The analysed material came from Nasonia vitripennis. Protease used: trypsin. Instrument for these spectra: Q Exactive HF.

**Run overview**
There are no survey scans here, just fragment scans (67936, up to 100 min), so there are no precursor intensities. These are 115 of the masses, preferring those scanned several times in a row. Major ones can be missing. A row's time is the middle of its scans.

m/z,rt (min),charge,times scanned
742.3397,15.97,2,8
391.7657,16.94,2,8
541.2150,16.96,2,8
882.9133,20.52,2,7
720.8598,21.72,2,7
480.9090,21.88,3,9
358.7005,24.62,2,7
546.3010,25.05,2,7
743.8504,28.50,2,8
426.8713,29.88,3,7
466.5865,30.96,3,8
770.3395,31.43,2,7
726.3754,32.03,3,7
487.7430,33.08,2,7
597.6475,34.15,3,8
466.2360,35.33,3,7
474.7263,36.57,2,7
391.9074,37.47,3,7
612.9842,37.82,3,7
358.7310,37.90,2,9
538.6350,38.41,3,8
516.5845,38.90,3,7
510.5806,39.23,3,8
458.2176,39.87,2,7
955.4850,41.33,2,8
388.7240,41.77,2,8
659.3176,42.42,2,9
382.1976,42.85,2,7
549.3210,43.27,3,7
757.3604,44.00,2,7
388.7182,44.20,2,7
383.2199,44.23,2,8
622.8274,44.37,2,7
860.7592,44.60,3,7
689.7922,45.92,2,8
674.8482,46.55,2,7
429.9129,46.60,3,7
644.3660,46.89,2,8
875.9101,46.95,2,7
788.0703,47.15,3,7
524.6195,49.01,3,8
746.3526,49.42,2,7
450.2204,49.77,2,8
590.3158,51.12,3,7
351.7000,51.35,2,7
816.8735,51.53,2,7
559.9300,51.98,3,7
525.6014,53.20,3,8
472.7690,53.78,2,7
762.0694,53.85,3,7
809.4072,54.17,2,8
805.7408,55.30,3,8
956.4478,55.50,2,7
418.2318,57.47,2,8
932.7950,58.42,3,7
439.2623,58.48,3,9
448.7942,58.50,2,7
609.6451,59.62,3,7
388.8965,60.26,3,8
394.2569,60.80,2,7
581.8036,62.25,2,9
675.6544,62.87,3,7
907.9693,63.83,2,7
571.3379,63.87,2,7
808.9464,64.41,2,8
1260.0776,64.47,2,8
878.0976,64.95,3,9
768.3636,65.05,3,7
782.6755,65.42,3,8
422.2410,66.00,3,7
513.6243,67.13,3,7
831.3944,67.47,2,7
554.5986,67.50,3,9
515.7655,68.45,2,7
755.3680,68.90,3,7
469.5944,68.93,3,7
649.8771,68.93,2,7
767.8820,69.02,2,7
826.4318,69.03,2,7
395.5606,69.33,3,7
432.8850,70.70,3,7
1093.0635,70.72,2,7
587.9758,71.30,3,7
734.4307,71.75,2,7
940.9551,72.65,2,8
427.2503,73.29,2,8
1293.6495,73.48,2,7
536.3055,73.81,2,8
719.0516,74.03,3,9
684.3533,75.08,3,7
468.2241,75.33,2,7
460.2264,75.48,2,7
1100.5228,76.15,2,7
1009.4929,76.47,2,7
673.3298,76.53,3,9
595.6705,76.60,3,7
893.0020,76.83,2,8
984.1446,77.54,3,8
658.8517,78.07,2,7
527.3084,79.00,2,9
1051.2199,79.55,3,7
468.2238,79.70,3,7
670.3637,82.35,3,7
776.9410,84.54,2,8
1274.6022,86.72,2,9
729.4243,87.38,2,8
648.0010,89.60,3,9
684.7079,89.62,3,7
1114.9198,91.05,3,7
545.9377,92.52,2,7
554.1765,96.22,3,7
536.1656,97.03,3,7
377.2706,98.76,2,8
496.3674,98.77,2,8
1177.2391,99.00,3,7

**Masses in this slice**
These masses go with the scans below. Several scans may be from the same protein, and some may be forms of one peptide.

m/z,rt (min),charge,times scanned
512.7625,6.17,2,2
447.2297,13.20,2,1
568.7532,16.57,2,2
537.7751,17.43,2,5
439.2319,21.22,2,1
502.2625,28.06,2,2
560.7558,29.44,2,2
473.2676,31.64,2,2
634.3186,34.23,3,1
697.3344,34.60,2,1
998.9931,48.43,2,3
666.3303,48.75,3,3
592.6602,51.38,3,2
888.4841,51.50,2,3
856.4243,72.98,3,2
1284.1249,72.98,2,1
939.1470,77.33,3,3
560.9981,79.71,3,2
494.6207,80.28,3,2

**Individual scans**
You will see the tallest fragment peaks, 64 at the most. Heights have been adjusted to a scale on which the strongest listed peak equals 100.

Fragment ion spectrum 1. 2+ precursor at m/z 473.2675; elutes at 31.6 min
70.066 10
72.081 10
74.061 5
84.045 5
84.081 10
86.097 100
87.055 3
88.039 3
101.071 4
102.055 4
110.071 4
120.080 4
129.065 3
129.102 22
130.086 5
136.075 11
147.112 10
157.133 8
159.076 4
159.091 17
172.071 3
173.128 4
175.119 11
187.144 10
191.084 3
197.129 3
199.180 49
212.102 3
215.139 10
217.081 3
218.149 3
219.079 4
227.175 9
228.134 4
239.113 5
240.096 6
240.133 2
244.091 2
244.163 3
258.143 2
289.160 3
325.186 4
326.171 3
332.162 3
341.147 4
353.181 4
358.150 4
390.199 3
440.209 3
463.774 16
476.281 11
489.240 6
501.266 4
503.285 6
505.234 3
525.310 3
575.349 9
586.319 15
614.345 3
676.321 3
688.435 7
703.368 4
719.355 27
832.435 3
Candidate: LISELNEK (98%)
Fragment annotation:
y1 +K 147.112
y3 +NE 390.199
y4 +L 503.285
y6 +SE 719.355
y7 +I 832.435
b2 +LI 227.175
y1-H2O 129.102
y1-NH3 130.086
y2-H2O 258.143
a2 199.180
int SE 217.081
int LN 228.134
int NE 244.091
E-H2O immonium 84.045
K-NH3 immonium 84.081
L/I immonium 86.097
N immonium 87.055
E immonium 102.055

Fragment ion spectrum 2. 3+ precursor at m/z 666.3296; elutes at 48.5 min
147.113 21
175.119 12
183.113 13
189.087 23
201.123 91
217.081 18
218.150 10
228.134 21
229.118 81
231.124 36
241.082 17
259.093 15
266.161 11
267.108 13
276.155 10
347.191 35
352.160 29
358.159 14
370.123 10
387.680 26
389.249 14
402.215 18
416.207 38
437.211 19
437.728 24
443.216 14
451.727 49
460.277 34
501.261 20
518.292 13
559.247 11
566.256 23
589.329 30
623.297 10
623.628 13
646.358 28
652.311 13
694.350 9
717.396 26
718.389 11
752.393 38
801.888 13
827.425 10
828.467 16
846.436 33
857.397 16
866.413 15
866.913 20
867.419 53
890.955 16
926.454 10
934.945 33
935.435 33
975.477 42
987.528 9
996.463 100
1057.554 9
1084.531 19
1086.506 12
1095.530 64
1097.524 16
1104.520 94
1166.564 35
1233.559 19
Candidate: KHEGLEHAVEDYAETIR (99%)
Fragment annotation:
y1 +R 175.119
y3 +TI 389.249
y4 +E 518.292
y5 +A 589.329
y6 +Y 752.393
y7 +D 867.419
y8 +E 996.463
y9 +V 1095.530
y10 +A 1166.564
y11 2+ +H 652.311
y14 2+ +GLE 801.888
y15 2+ +E 866.413
y16 2+ +H 934.945
y16 3+ 623.628
b2 +KH 266.161
b6 694.350
b7 2+ +H 416.207
b8 2+ +A 451.727
b9 2+ +V 501.261
b11 2+ +ED 623.297
y15-H2O 2+ 857.397
b8-NH3 2+ 443.216
int HEGL 437.211
y15 2+ isotope 866.913

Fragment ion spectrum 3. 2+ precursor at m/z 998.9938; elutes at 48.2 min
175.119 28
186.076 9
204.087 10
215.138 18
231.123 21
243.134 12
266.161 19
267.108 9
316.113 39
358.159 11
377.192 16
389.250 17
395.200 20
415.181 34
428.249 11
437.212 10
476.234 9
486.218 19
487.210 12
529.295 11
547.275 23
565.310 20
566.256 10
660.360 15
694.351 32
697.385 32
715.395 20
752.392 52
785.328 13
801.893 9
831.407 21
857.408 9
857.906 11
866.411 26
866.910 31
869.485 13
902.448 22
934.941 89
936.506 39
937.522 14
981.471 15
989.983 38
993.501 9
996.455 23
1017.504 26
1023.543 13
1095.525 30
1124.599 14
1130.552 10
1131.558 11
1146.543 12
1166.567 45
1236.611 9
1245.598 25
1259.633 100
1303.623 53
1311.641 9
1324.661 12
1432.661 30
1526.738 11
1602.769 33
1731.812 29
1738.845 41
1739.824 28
The same neutral mass as scan 2, in a different charge state and at about the same time. The peaks in common include scan 2's y3, y6, y8, y9, y10, y14 2+, y15 2+ and y16 2+.
Candidate: KHEGLEHAVEDYAETIR (99%)
Fragment annotation:
y1 +R 175.119
y3 +TI 389.250
y6 +YAE 752.392
y8 +ED 996.455
y9 +V 1095.525
y10 +A 1166.567
y11 +H 1303.623
y12 +E 1432.661
y14 +GL 1602.769
y14 2+ 801.893
y15 +E 1731.812
y15 2+ 866.411
y16 2+ +H 934.941
b2 +KH 266.161
b3 +E 395.200
b5 +GL 565.310
b6 +E 694.351
b7 +H 831.407
b8 +A 902.448
b10 +VE 1130.552
b11 +D 1245.598
y15-H2O 2+ 857.408
y15-NH3 2+ 857.906
b3-H2O 377.192
p-H2O 2+ 989.983
int TI 215.138
int LE 243.134
int HE 267.108
int AVED 415.181
int HEGL 437.212
y15 2+ isotope 866.910
b10 isotope 1131.558

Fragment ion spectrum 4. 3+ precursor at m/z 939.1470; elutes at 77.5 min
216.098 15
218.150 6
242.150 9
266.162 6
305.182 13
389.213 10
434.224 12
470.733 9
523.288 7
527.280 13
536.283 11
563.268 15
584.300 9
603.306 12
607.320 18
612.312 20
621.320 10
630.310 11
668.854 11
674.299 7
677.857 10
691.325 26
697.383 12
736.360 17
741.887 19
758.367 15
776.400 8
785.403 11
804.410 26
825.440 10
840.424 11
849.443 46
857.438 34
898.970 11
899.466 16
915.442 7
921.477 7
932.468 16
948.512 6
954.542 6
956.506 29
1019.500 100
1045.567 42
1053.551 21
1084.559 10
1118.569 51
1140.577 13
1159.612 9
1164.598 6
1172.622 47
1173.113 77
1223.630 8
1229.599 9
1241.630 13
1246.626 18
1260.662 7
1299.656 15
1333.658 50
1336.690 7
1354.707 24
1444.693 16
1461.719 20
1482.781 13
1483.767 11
Candidate: KHGNFIQDLSTLQSQVSQIQEESAK (99%)
Fragment annotation:
y2 +AK 218.150
y3 +S 305.182
y4 +E 434.224
y5 +E 563.268
y6 +Q 691.325
y7 +I 804.410
y8 +Q 932.468
y9 +S 1019.500
y10 +V 1118.569
y11 +Q 1246.626
y12 +S 1333.658
y13 +Q 1461.719
b2 +KH 266.162
b5 +GNF 584.300
b6 +I 697.383
b7 +Q 825.440
b8 2+ +D 470.733
b9 +L 1053.551
b9 2+ 527.280
b10 +S 1140.577
b11 +T 1241.630
b11 2+ 621.320
b12 +L 1354.707
b12 2+ 677.857
b13 +Q 1482.781
b13 2+ 741.887
b14 2+ +S 785.403
b15 2+ +Q 849.443
b16 2+ +V 898.970
b23 2+ 1299.656
y6-NH3 674.299
y8-NH3 915.442
y11-NH3 1229.599
y13-NH3 1444.693
b11-H2O 1223.630
b11-H2O 2+ 612.312
b12-H2O 1336.690
b12-H2O 2+ 668.854
b14-H2O 2+ 776.400
b15-H2O 2+ 840.424
int QS 216.098
int IQ 242.150
b16 2+ isotope 899.466

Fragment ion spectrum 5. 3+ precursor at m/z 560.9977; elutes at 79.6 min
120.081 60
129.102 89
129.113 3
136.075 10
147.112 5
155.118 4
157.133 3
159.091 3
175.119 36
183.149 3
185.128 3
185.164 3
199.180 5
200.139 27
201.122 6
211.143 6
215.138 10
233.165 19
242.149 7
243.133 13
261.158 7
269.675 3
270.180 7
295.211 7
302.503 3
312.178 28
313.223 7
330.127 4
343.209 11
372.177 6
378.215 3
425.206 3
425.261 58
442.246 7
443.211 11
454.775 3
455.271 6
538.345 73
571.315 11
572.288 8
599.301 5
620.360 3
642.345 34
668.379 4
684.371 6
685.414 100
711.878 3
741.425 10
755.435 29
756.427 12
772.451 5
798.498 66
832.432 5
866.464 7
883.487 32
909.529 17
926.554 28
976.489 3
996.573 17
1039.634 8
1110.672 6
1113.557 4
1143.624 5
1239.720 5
Candidate: AKLEEALQLFILHR (98%)
Fragment annotation:
y1 +R 175.119
y2 +H 312.178
y3 +L 425.261
y4 +I 538.345
y4 2+ 269.675
y5 +F 685.414
y5 2+ 343.209
y6 +L 798.498
y7 +Q 926.554
y8 +L 1039.634
y9 +A 1110.672
y10 +E 1239.720
y10 2+ 620.360
y12 2+ +LE 741.425
b2 +AK 200.139
b3 +L 313.223
b6 +EEA 642.345
b7 +L 755.435
b7 2+ 378.215
b8 +Q 883.487
b8 2+ 442.246
b9 +L 996.573
y5-NH3 668.379
y7-NH3 909.529
y7-NH3 2+ 455.271
b3-H2O 295.211
b8-NH3 866.464
int AL-CO 157.133
int AL 185.128
int LE-CO 215.138
int LF-CO 233.165
int LQ 242.149
int LE 243.133
int LF 261.158
int EEA 330.127
int LEE 372.177
int LEEA 443.211
F immonium 120.081
R immonium 129.113

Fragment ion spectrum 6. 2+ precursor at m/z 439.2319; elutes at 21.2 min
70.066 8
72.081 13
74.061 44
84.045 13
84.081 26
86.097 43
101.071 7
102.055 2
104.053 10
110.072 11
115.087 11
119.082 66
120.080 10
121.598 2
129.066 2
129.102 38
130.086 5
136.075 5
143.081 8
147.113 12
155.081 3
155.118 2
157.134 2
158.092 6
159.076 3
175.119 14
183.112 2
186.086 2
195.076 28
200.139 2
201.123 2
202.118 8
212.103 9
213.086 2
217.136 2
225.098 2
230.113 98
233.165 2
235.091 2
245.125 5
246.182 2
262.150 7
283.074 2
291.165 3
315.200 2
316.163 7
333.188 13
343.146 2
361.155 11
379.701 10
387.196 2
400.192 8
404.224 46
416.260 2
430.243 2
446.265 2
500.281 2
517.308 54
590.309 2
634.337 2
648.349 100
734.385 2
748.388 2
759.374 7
Candidate: TQMLAASR (99%)
Fragment annotation:
y1 +R 175.119
y2 +S 262.150
y3 +A 333.188
y4 +A 404.224
y5 +L 517.308
y6 +M 648.349
b2 +TQ 230.113
b3 +M 361.155
y1-NH3 158.092
y2-NH3 245.125
y3-NH3 316.163
y4-NH3 387.196
y5-NH3 500.281
y7-NH3 759.374
y7-H2O 2+ 379.701
b2-H2O 212.103
b2-NH3 213.086
b3-H2O 343.146
a1 74.061
a2 202.118
int AA-CO 115.087
int AA 143.081
int AS 159.076
Q-NH3 immonium 84.045
L/I immonium 86.097
Q immonium 101.071
M immonium 104.053

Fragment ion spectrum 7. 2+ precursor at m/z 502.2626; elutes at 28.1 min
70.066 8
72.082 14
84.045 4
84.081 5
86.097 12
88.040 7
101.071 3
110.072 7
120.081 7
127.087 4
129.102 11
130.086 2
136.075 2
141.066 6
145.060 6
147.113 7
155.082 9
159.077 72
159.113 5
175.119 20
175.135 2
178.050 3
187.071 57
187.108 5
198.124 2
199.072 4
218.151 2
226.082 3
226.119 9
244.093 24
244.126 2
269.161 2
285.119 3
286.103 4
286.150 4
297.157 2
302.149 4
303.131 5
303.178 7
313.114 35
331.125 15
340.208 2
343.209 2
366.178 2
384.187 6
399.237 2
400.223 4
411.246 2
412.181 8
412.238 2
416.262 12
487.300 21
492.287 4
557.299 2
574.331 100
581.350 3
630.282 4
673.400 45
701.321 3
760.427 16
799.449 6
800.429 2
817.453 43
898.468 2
Candidate: DAGSVSALQR (99%)
Fragment annotation:
y1 +R 175.119
y2 +Q 303.178
y3 +L 416.262
y4 +A 487.300
y5 +S 574.331
y6 +V 673.400
y7 +S 760.427
y8 +G 817.453
b2 +DA 187.071
b3 +G 244.093
b4 +S 331.125
y2-NH3 286.150
y3-NH3 399.237
y5-NH3 557.299
y8-H2O 799.449
y8-NH3 800.429
y8-H2O 2+ 400.223
b3-H2O 226.082
b4-H2O 313.114
b5-H2O 412.181
a1 88.040
a2 159.077
a4 303.131
int GS 145.060
int SV-CO 159.113
int SV 187.108
V immonium 72.082
Q-NH3 immonium 84.045
L/I immonium 86.097
Q immonium 101.071

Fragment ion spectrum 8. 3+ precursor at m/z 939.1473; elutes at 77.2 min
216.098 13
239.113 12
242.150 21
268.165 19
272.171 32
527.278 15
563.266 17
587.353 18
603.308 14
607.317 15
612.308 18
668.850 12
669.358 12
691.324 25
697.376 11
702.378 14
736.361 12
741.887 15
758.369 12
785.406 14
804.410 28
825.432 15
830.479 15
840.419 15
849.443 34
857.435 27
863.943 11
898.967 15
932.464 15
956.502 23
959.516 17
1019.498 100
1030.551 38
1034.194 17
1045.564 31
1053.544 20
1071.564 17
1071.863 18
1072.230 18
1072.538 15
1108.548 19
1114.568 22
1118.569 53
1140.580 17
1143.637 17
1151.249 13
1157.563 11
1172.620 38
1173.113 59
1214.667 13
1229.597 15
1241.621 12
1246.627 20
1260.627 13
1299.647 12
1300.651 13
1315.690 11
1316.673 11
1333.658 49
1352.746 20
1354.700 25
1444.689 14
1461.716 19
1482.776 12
Same precursor as scan 4 and at about the same time. Recurring here: scan 4's y6, y7, y8, y9, y10, y11, y12 and y13.
Candidate: KHGNFIQDLSTLQSQVSQIQEESAK (99%)
Fragment annotation:
y5 563.266
y6 +Q 691.324
y7 +I 804.410
y8 +Q 932.464
y9 +S 1019.498
y10 +V 1118.569
y11 +Q 1246.627
y12 +S 1333.658
y13 +Q 1461.716
b6 697.376
b7 +Q 825.432
b9 +DL 1053.544
b9 2+ 527.278
b10 +S 1140.580
b11 +T 1241.621
b12 +L 1354.700
b13 +Q 1482.776
b13 2+ 741.887
b14 2+ +S 785.406
b15 2+ +Q 849.443
b16 2+ +V 898.967
b23 2+ 1299.647
y11-NH3 1229.597
y13-NH3 1444.689
b11-H2O 2+ 612.308
b12-H2O 2+ 668.850
b15-H2O 2+ 840.419
int QS 216.098
int IQ 242.150

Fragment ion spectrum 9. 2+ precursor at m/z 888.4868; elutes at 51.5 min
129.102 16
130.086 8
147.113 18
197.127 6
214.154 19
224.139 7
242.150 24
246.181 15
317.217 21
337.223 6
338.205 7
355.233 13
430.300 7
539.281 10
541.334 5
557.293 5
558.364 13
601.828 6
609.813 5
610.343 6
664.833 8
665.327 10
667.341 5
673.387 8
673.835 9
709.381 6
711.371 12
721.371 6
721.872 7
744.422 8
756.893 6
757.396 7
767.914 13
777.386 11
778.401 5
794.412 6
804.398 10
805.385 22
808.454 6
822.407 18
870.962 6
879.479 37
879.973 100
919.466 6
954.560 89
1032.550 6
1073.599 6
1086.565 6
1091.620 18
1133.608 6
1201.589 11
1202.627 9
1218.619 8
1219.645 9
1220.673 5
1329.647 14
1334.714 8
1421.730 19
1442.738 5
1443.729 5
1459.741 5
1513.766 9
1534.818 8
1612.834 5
Candidate: QLISDQHPLADQIAVK (99%)
Fragment annotation:
y1 +K 147.113
y2 +V 246.181
y3 +A 317.217
y4 +I 430.300
y5 +Q 558.364
y6 +D 673.387
y7 +A 744.422
y9 +PL 954.560
y10 +H 1091.620
y11 2+ +Q 610.343
y12 +D 1334.714
y13 +S 1421.730
y13 2+ 711.371
y14 +I 1534.818
y14 2+ 767.914
b2 +QL 242.150
b3 +I 355.233
b5 +SD 557.293
b7 +QH 822.407
b8 +P 919.466
b9 +L 1032.550
b11 +AD 1218.619
b11 2+ 609.813
b12 2+ +Q 673.835
b13 +I 1459.741
y1-H2O 129.102
y1-NH3 130.086
y5-NH3 541.334
y10-H2O 1073.599
y11-NH3 2+ 601.828
b2-H2O 224.139
b3-H2O 337.223
b3-NH3 338.205
b5-H2O 539.281
b6-H2O 667.341
b7-H2O 804.398
b7-NH3 805.385
b10-NH3 1086.565
b11-NH3 1201.589
b12-NH3 1329.647
b12-H2O 2+ 664.833
b12-NH3 2+ 665.327
b13-NH3 1442.738
b13-H2O 2+ 721.371
b13-NH3 2+ 721.872
b14-NH3 1513.766
b14-H2O 2+ 756.893
b14-NH3 2+ 757.396
b15-NH3 1612.834
a2 214.154
a7 794.412
p-H2O 2+ 879.479
p-NH3 2+ 879.973
b13-NH3 isotope 1443.729

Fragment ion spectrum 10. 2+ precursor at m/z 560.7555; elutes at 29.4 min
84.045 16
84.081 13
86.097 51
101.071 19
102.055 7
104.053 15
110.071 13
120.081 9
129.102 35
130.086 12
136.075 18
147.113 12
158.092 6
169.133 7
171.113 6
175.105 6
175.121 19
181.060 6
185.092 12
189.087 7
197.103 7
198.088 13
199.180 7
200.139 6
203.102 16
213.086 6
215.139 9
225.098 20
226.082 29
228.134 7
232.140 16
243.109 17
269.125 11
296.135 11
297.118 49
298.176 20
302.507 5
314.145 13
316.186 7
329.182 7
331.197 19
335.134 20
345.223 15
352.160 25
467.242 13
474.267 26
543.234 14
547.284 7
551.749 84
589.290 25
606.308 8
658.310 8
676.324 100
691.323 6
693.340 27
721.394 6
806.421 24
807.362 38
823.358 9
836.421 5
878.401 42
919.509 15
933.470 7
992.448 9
Candidate: QNAMSDELGR (99%)
Fragment annotation:
y1 +R 175.121
y2 +G 232.140
y3 +L 345.223
y4 +E 474.267
y5 +D 589.290
y6 +S 676.324
y7 +M 807.362
y8 +A 878.401
y9 +N 992.448
b2 +QN 243.109
b3 +A 314.145
y1-NH3 158.092
y6-H2O 658.310
b2-H2O 225.098
b2-NH3 226.082
b3-H2O 296.135
b3-NH3 297.118
a1 101.071
p-H2O 2+ 551.749
int LG 171.113
E-H2O immonium 84.045
L/I immonium 86.097
E immonium 102.055
M immonium 104.053

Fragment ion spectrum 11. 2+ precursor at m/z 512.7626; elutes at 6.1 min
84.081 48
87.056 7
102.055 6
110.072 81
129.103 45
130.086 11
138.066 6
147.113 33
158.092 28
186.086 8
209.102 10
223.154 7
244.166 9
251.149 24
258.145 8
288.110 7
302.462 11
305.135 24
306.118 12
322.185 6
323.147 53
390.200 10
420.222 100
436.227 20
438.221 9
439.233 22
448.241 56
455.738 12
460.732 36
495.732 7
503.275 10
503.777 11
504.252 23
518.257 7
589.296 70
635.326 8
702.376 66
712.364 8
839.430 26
Candidate: NAHLAQNEK (99%)
Fragment annotation:
y1 +K 147.113
y3 +NE 390.200
y4 +Q 518.257
y5 +A 589.296
y6 +L 702.376
y7 +H 839.430
y7 2+ 420.222
y8 2+ +A 455.738
b2 +NA 186.086
b3 +H 323.147
b4 +L 436.227
b6 +AQ 635.326
y1-H2O 129.103
y1-NH3 130.086
y2-H2O 258.145
b3-H2O 305.135
b3-NH3 306.118
a1 87.056
a2 158.092
p-NH3 2+ 504.252
int AH 209.102
int HL-CO 223.154
int HL 251.149
int AHL 322.185
K-NH3 immonium 84.081
E immonium 102.055
H immonium 110.072

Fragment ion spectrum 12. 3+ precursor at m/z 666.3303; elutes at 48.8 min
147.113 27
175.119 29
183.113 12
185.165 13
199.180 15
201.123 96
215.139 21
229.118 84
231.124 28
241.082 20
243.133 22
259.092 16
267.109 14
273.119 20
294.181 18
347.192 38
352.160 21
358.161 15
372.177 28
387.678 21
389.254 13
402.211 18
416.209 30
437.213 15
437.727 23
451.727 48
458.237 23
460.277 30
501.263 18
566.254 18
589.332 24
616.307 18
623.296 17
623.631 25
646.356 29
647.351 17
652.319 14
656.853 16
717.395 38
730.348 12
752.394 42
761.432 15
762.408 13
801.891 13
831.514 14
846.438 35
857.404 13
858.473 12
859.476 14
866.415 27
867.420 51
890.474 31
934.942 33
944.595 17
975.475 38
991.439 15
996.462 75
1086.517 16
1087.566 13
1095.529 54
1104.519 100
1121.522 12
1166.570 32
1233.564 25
Same precursor as scan 2 and at about the same time. Shared peaks include scan 2's y8, y9, y10, y11 2+, y14 2+, y15 2+, y16 2+ and y16 3+.
Candidate: KHEGLEHAVEDYAETIR (99%)
Fragment annotation:
y1 +R 175.119
y3 +TI 389.254
y5 +AE 589.332
y6 +Y 752.394
y7 +D 867.420
y8 +E 996.462
y9 +V 1095.529
y10 +A 1166.570
y11 2+ +H 652.319
y14 2+ +GLE 801.891
y15 2+ +E 866.415
y16 2+ +H 934.942
y16 3+ 623.631
b7 2+ 416.209
b8 2+ +A 451.727
b9 2+ +V 501.263
b11 2+ +ED 623.296
y15-H2O 2+ 857.404
int HEGL 437.213

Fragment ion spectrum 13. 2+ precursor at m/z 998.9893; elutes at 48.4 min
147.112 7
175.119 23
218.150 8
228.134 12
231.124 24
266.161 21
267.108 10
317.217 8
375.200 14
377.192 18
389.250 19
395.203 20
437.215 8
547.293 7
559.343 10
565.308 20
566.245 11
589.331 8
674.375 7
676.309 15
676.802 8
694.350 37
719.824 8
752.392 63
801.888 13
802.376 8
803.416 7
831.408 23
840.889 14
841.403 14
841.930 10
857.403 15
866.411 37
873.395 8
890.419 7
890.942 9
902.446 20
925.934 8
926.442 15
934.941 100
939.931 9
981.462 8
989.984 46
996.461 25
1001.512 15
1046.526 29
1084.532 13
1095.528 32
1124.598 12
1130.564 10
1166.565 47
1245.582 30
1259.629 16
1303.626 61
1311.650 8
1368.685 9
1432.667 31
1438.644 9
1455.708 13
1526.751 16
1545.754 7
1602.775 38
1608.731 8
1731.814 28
The same neutral mass as scan 2, in a different charge state and at about the same time. Shared peaks include scan 2's y5, y6, y8, y9, y10, y14 2+, y15 2+ and y16 2+.
Candidate: KHEGLEHAVEDYAETIR (99%)
Fragment annotation:
y1 +R 175.119
y3 +TI 389.250
y5 +AE 589.331
y6 +Y 752.392
y8 +ED 996.461
y9 +V 1095.528
y10 +A 1166.565
y11 +H 1303.626
y12 +E 1432.667
y13 +L 1545.754
y14 +G 1602.775
y14 2+ 801.888
y15 +E 1731.814
y15 2+ 866.411
y16 2+ +H 934.941
b2 +KH 266.161
b3 +E 395.203
b5 +GL 565.308
b6 +E 694.350
b7 +H 831.408
b8 +A 902.446
b9 +V 1001.512
b10 +E 1130.564
b11 +D 1245.582
b14 +YAE 1608.731
y15-H2O 2+ 857.403
y16-H2O 2+ 925.934
b3-H2O 377.192
b5-H2O 547.293
a7 803.416
p-H2O 2+ 989.984
int HE 267.108
int HEGL 437.215
y16-H2O 2+ isotope 926.442

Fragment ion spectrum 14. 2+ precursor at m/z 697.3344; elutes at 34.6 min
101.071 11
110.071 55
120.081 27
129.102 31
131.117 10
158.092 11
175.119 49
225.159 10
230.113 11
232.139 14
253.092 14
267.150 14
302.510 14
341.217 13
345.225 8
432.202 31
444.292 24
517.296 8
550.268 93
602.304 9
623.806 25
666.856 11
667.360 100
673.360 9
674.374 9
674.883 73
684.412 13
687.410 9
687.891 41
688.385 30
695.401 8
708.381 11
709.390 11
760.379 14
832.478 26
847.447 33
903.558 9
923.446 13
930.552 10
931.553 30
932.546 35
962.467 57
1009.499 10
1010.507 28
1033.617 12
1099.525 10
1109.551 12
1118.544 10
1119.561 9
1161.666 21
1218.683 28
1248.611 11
Candidate: FFHDC(cam)KDVLGR (99%)
Fragment annotation:
y1 +R 175.119
y2 +G 232.139
y3 +L 345.225
y4 +V 444.292
y6 +KD 687.410
y7 +C(cam) 847.447
y8 +D 962.467
y9 +H 1099.525
y9 2+ 550.268
y10 2+ +F 623.806
b3 +FFH 432.202
y1-NH3 158.092
a2 267.150
H immonium 110.071
F immonium 120.081

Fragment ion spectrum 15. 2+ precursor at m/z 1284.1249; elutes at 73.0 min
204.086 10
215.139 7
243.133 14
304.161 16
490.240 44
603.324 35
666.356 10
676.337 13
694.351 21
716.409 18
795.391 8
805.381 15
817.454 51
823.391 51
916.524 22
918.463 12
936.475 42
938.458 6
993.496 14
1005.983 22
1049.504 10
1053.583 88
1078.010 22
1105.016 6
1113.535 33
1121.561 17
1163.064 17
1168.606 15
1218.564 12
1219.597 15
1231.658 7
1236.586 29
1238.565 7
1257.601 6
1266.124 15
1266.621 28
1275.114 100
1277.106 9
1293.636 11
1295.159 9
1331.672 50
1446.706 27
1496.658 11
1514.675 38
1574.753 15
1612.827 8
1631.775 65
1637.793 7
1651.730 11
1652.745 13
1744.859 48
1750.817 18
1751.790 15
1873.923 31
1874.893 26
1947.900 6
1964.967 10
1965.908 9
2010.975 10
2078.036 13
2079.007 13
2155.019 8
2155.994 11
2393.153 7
Candidate: ELVAGSHELGQDYDHVTLLWER (99%)
Fragment annotation:
y2 +ER 304.161
y3 +W 490.240
y4 +L 603.324
y5 +L 716.409
y6 +T 817.454
y7 +V 916.524
y8 +H 1053.583
y9 +D 1168.606
y10 +Y 1331.672
y11 +D 1446.706
y12 +Q 1574.753
y13 +G 1631.775
y14 +L 1744.859
y15 +E 1873.923
y16 +H 2010.975
y16 2+ 1005.983
y17 2+ +S 1049.504
y18 +G 2155.019
y18 2+ 1078.010
y19 2+ +A 1113.535
y20 2+ +V 1163.064
y21 2+ +L 1219.597
b2 +EL 243.133
b7 694.351
b8 +E 823.391
b9 +L 936.475
b10 +G 993.496
b11 +Q 1121.561
b12 +D 1236.586
b14 +YD 1514.675
b15 +H 1651.730
b16 +V 1750.817
b19 +TLL 2078.036
b21 +WE 2393.153
y19-NH3 2+ 1105.016
b7-H2O 676.337
b8-H2O 805.381
b9-H2O 918.463
b12-H2O 1218.564
b14-H2O 1496.658
b18-NH3 1947.900
a2 215.139
a7 666.356
p-H2O 2+ 1275.114
b15 isotope 1652.745

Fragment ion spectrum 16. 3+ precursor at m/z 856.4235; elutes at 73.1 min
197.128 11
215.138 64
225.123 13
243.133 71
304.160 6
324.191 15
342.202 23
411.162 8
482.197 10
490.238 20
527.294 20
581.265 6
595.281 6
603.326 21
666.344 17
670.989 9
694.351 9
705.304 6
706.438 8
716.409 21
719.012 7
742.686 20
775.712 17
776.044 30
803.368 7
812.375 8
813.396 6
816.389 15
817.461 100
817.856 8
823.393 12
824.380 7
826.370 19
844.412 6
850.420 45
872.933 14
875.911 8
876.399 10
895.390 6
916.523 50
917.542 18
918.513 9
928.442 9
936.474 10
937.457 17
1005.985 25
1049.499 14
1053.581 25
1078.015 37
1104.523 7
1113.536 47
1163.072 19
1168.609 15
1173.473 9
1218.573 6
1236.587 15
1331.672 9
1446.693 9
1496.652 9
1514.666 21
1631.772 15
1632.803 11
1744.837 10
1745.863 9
The same neutral mass as scan 15, at another charge and at about the same time. The peaks in common include scan 15's y11, y13, y14, y16 2+, y17 2+, y18 2+, y19 2+ and y20 2+.
Candidate: ELVAGSHELGQDYDHVTLLWER (99%)
Fragment annotation:
y2 +ER 304.160
y3 +W 490.238
y4 +L 603.326
y5 +L 716.409
y6 +T 817.461
y7 +V 916.523
y8 +H 1053.581
y8 2+ 527.294
y9 +D 1168.609
y10 +Y 1331.672
y10 2+ 666.344
y11 +D 1446.693
y13 +GQ 1631.772
y13 2+ 816.389
y14 +L 1744.837
y14 2+ 872.933
y15 2+ +E 937.457
y16 2+ +H 1005.985
y17 2+ +S 1049.499
y18 2+ +G 1078.015
y19 2+ +A 1113.536
y19 3+ 742.686
y20 2+ +V 1163.072
y20 3+ 775.712
b2 +EL 243.133
b3 +V 342.202
b7 694.351
b8 +E 823.393
b9 +L 936.474
b12 +GQD 1236.587
b14 +YD 1514.666
b15 2+ +H 826.370
b16 2+ +V 875.911
y15-H2O 2+ 928.442
b2-H2O 225.123
b3-H2O 324.191
b11-NH3 1104.523
b12-H2O 1218.573
b14-H2O 1496.652
b15-NH3 2+ 817.856
a2 215.138
p-H2O 3+ 850.420
int GSHE 411.162
y20 3+ isotope 776.044

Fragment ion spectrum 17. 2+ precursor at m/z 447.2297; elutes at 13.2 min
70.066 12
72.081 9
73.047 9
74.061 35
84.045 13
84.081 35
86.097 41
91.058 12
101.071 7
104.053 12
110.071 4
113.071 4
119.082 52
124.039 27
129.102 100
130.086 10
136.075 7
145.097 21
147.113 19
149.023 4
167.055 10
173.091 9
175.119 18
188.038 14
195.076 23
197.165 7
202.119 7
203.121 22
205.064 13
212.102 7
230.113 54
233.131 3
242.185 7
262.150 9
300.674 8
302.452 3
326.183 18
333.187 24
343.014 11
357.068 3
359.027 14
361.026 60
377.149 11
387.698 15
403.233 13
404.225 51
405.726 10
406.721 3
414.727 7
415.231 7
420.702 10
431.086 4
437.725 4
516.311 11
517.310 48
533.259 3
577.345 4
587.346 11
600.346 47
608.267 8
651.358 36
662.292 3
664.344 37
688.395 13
Relative to scan 6, this peptide measures about 16.00 Da heavier. Recurring here: scan 6's b2, y1, y2, y3, y4 and y5. Moved by the same mass: that scan's b3 to 377.149, y6 to 664.344.
Candidate: TQM(ox)LAASR (99%)
Fragment annotation:
y1 +R 175.119
y2 +S 262.150
y3 +A 333.187
y4 +A 404.225
y5 +L 517.310
y6 +M(ox) 664.344
b2 +TQ 230.113
b3 +M(ox) 377.149
y6-CH4SO 600.346
y7-H2O 2+ 387.698
b2-H2O 212.102
a1 74.061
a2 202.119
p-CH4SO 2+ 415.231
Q-NH3 immonium 84.045
L/I immonium 86.097
Q immonium 101.071
M immonium 104.053
Probably co-isolated: GM(ox)TALGAQK (2+, m/z 446.73): y1 147.113, b2 205.064, y4 403.233, y5 516.311, y6 587.346, y7 688.395

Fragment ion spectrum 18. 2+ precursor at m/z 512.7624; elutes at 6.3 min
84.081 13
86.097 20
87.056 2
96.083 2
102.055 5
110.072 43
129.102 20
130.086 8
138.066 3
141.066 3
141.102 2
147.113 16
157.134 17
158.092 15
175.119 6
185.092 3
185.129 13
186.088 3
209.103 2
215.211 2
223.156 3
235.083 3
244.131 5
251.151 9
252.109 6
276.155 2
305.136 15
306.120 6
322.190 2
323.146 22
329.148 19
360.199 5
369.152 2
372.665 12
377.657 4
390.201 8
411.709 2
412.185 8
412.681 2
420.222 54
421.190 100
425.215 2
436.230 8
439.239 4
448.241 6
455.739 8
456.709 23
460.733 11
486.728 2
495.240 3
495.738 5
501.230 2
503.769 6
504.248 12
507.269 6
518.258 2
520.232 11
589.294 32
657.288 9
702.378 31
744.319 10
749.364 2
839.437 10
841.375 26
The same precursor as scan 11 and at about the same time. The peaks in common include that scan's y1, y3, y4, y5, y6, y7, y7 2+ and y8 2+.
Candidate: NAHLAQNEK (99%)
Fragment annotation:
y1 +K 147.113
y2 +E 276.155
y3 +N 390.201
y4 +Q 518.258
y5 +A 589.294
y6 +L 702.378
y7 +H 839.437
y7 2+ 420.222
y8 2+ +A 455.739
b2 +NA 186.088
b3 +H 323.146
b4 +L 436.230
b5 +A 507.269
b7 +QN 749.364
y1-H2O 129.102
y1-NH3 130.086
y4-NH3 501.230
y7-NH3 2+ 411.709
b3-H2O 305.136
b3-NH3 306.120
a1 87.056
a2 158.092
p-NH3 2+ 504.248
int LA-CO 157.134
int LA 185.129
int AH 209.103
int HL-CO 223.156
int HL 251.151
int AHL 322.190
K-NH3 immonium 84.081
L/I immonium 86.097
E immonium 102.055
H immonium 110.072

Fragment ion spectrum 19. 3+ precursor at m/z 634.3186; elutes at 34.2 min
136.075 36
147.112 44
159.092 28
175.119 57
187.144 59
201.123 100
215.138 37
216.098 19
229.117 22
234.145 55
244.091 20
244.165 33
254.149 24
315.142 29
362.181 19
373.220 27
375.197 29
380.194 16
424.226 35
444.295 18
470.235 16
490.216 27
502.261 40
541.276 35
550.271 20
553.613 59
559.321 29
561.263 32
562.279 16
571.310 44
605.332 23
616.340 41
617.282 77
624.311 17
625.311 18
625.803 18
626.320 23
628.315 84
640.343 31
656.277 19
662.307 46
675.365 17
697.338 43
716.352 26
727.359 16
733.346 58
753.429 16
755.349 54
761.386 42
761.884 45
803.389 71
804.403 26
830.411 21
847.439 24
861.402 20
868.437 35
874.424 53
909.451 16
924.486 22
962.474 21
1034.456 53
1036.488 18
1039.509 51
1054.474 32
Relative to scan 14, this peptide measures about 507.28 Da heavier. Recurring here: that scan's y1, y4, y7, y8 and y9 2+.
Candidate: ELHKFFHDC(cam)KDVLGR (99%)
Fragment annotation:
y1 +R 175.119
y4 +VLG 444.295
y5 +D 559.321
y7 +C(cam)K 847.439
y7 2+ 424.226
y8 +D 962.474
y9 2+ +H 550.271
y11 2+ +FF 697.338
y12 2+ +K 761.386
y13 3+ +H 553.613
b3 +ELH 380.194
y7-NH3 830.411
b3-H2O 362.181
a2 215.138
p-H2O 3+ 628.315
y12 2+ isotope 761.884

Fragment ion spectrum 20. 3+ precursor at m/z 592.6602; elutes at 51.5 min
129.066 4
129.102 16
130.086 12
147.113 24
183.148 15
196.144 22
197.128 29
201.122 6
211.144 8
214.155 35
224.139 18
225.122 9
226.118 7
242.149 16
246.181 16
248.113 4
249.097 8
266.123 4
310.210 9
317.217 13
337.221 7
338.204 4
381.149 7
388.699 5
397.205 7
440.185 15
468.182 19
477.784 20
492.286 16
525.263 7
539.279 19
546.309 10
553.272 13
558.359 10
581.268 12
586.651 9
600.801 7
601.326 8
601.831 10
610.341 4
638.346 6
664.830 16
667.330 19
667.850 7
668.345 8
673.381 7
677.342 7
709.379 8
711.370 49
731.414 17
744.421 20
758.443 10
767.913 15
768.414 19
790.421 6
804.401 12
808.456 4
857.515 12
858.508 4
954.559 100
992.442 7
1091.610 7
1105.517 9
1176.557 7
Same neutral mass as scan 9, at another charge and at about the same time. The peaks in common include that scan's y5, y6, y7, y9, y10, y11 2+, y13 2+ and y14 2+.
Candidate: QLISDQHPLADQIAVK (99%)
Fragment annotation:
y1 +K 147.113
y2 +V 246.181
y3 +A 317.217
y5 +QI 558.359
y6 +D 673.381
y7 +A 744.421
y8 +L 857.515
y9 +P 954.559
y9 2+ 477.784
y10 +H 1091.610
y10 2+ 546.309
y11 2+ +Q 610.341
y12 2+ +D 667.850
y13 2+ +S 711.370
y14 2+ +I 767.913
b2 +QL 242.149
y1-H2O 129.102
y1-NH3 130.086
y11-NH3 2+ 601.831
b2-H2O 224.139
b2-NH3 225.122
b3-H2O 337.221
b3-NH3 338.204
b5-H2O 539.279
b7-H2O 804.401
b11-H2O 2+ 600.801
b12-H2O 2+ 664.830
a2 214.155
p-H2O 3+ 586.651
int PL-CO 183.148
int IS 201.122
int PL 211.144
int QH 266.123
int DQH 381.149
int PLAD 397.205
int SDQH 468.182
int PLADQ 525.263
int PLADQI 638.346
y14 2+ isotope 768.414

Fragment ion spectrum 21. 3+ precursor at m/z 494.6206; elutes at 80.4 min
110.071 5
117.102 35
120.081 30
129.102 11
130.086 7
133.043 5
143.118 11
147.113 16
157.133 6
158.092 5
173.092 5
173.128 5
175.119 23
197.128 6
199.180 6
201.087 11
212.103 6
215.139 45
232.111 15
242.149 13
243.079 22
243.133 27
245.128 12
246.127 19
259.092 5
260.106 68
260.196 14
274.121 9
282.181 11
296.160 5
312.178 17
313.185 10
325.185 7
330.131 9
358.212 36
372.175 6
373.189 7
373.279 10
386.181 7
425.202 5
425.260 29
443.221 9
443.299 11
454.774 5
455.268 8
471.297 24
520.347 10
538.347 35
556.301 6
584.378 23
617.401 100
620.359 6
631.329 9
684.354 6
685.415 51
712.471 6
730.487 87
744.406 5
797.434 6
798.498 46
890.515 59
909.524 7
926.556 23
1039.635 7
Relative to scan 5, the neutral mass is about 199.13 Da lighter. Recurring here: scan 5's y2, y3, y4, y5, y6, y7, y8 and y10 2+. Shifted by that mass: that scan's b6 to 443.221 (b4 here), b7 to 556.301 (b5 here), b8 to 684.354 (b6 here), b9 to 797.434 (b7 here).
Candidate: LEEALQLFILHR (99%)
Fragment annotation:
y1 +R 175.119
y2 +H 312.178
y3 +L 425.260
y4 +I 538.347
y5 +F 685.415
y6 +L 798.498
y7 +Q 926.556
y8 +L 1039.635
y10 2+ +EA 620.359
b2 +LE 243.133
b3 +E 372.175
b4 +A 443.221
b5 +L 556.301
b6 +Q 684.354
b7 +L 797.434
y1-NH3 158.092
y7-NH3 909.524
y7-NH3 2+ 455.268
b4-H2O 425.202
a2 215.139
int ALQ 313.185
int EEA 330.131
H immonium 110.071
F immonium 120.081
Probably co-isolated: VC(cam)LPFLLK (2+, m/z 495.30): y1 147.113, b2 260.106, y2 260.196, b3 373.189, y3 373.279, y4 520.347, y5 617.401, y6 730.487, y7 890.515

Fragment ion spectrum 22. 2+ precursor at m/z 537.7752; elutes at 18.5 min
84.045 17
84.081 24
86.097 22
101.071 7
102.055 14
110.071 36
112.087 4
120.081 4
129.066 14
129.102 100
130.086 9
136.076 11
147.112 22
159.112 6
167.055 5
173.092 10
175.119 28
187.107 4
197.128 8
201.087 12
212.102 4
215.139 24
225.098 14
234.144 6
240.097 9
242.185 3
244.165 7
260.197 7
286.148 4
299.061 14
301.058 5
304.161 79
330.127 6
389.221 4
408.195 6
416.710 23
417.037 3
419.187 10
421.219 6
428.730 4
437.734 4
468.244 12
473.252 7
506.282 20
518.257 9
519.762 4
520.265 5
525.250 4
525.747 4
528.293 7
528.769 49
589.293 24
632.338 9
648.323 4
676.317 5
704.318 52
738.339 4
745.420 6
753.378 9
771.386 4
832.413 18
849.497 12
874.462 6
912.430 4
Candidate: ELKDAVDER (99%)
Fragment annotation:
y1 +R 175.119
y2 +E 304.161
y3 +D 419.187
y4 +V 518.257
y5 +A 589.293
y6 +D 704.318
y7 +K 832.413
y7 2+ 416.710
y8 2+ +L 473.252
b7 771.386
y2-H2O 286.148
y7-NH3 2+ 408.195
b4-H2O 468.244
b7-H2O 753.378
a1 102.055
a2 215.139
p-H2O 2+ 528.769
int LK 242.185
E-H2O immonium 84.045
K-NH3 immonium 84.081
L/I immonium 86.097
R-NH3 immonium 112.087

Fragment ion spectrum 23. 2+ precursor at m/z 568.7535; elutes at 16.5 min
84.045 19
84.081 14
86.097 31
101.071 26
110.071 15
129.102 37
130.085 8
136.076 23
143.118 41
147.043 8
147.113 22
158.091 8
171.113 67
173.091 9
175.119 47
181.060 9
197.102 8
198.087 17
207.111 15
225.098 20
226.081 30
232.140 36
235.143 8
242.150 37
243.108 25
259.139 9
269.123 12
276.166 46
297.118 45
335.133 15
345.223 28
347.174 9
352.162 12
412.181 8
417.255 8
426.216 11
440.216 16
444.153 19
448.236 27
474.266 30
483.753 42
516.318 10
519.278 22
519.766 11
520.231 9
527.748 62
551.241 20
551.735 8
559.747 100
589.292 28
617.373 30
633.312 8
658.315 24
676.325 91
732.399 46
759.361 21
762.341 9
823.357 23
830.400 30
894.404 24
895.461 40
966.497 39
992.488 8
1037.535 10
Relative to scan 10, the neutral mass is about 16.00 Da heavier. Recurring here: scan 10's b2, y1, y2, y3, y4, y5 and y6. Shifted by that mass: that scan's y7 to 823.357, y8 to 894.404.
Candidate: QNAM(ox)SDELGR (99%)
Fragment annotation:
y1 +R 175.119
y2 +G 232.140
y3 +L 345.223
y4 +E 474.266
y5 +D 589.292
y6 +S 676.325
y7 +M(ox) 823.357
y7 2+ 412.181
y8 +A 894.404
b2 +QN 243.108
y1-NH3 158.091
y6-H2O 658.315
y7-CH4SO 759.361
y8-CH4SO 830.400
b2-H2O 225.098
b2-NH3 226.081
b3-NH3 297.118
b4-NH3 444.153
a1 101.071
p-H2O 2+ 559.747
E-H2O immonium 84.045
L/I immonium 86.097
Probably co-isolated: VAAYDTVNKR (2+, m/z 568.80): b2 171.113, b3 242.150, y3 417.255, y5 617.373, y6 732.399, y7 895.461, y8 966.497, y9 1037.535

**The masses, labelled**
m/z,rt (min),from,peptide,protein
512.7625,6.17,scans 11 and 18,NAHLAQNEK,Spectrin beta chain (A0A7M7QK87)
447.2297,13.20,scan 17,TQM(ox)LAASR,Spectrin beta chain (A0A7M7QK87)
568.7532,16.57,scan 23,QNAM(ox)SDELGR,Spectrin beta chain (A0A7M7QK87)
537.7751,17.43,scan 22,ELKDAVDER,Spectrin beta chain (A0A7M7QK87)
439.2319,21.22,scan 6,TQMLAASR,Spectrin beta chain (A0A7M7QK87)
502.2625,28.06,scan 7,DAGSVSALQR,Spectrin beta chain (A0A7M7QK87)
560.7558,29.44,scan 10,QNAMSDELGR,Spectrin beta chain (A0A7M7QK87)
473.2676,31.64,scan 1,LISELNEK,Spectrin beta chain (A0A7M7QK87)
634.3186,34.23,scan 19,ELHKFFHDC(cam)KDVLGR,Spectrin beta chain (A0A7M7QK87)
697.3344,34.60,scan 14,FFHDC(cam)KDVLGR,Spectrin beta chain (A0A7M7QK87)
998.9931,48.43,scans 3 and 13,KHEGLEHAVEDYAETIR,Spectrin beta chain (A0A7M7QK87)
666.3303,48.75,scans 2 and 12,KHEGLEHAVEDYAETIR,Spectrin beta chain (A0A7M7QK87)
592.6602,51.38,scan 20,QLISDQHPLADQIAVK,Spectrin beta chain (A0A7M7QK87)
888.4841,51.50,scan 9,QLISDQHPLADQIAVK,Spectrin beta chain (A0A7M7QK87)
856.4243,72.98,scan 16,ELVAGSHELGQDYDHVTLLWER,Spectrin beta chain (A0A7M7QK87)
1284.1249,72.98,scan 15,ELVAGSHELGQDYDHVTLLWER,Spectrin beta chain (A0A7M7QK87)
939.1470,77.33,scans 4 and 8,KHGNFIQDLSTLQSQVSQIQEESAK,Spectrin beta chain (A0A7M7QK87)
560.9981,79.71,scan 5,AKLEEALQLFILHR,Spectrin beta chain (A0A7M7QK87)
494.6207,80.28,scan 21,LEEALQLFILHR,Spectrin beta chain (A0A7M7QK87)

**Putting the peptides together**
- Scans 1, 2, 3, 4, 5, 6, 7, 8, 9, 10, 11, 12, 13, 14, 15, 16, 17, 18, 19, 20, 21, 22 and 23: 14 peptides of Spectrin beta chain (A0A7M7QK87). These scans cover residues 1565-1572, 1575-1592, 1632-1648, 1656-1671, 1691-1704, 1717-1738, 1797-1819 and 1824-1868 of its 2313 residues.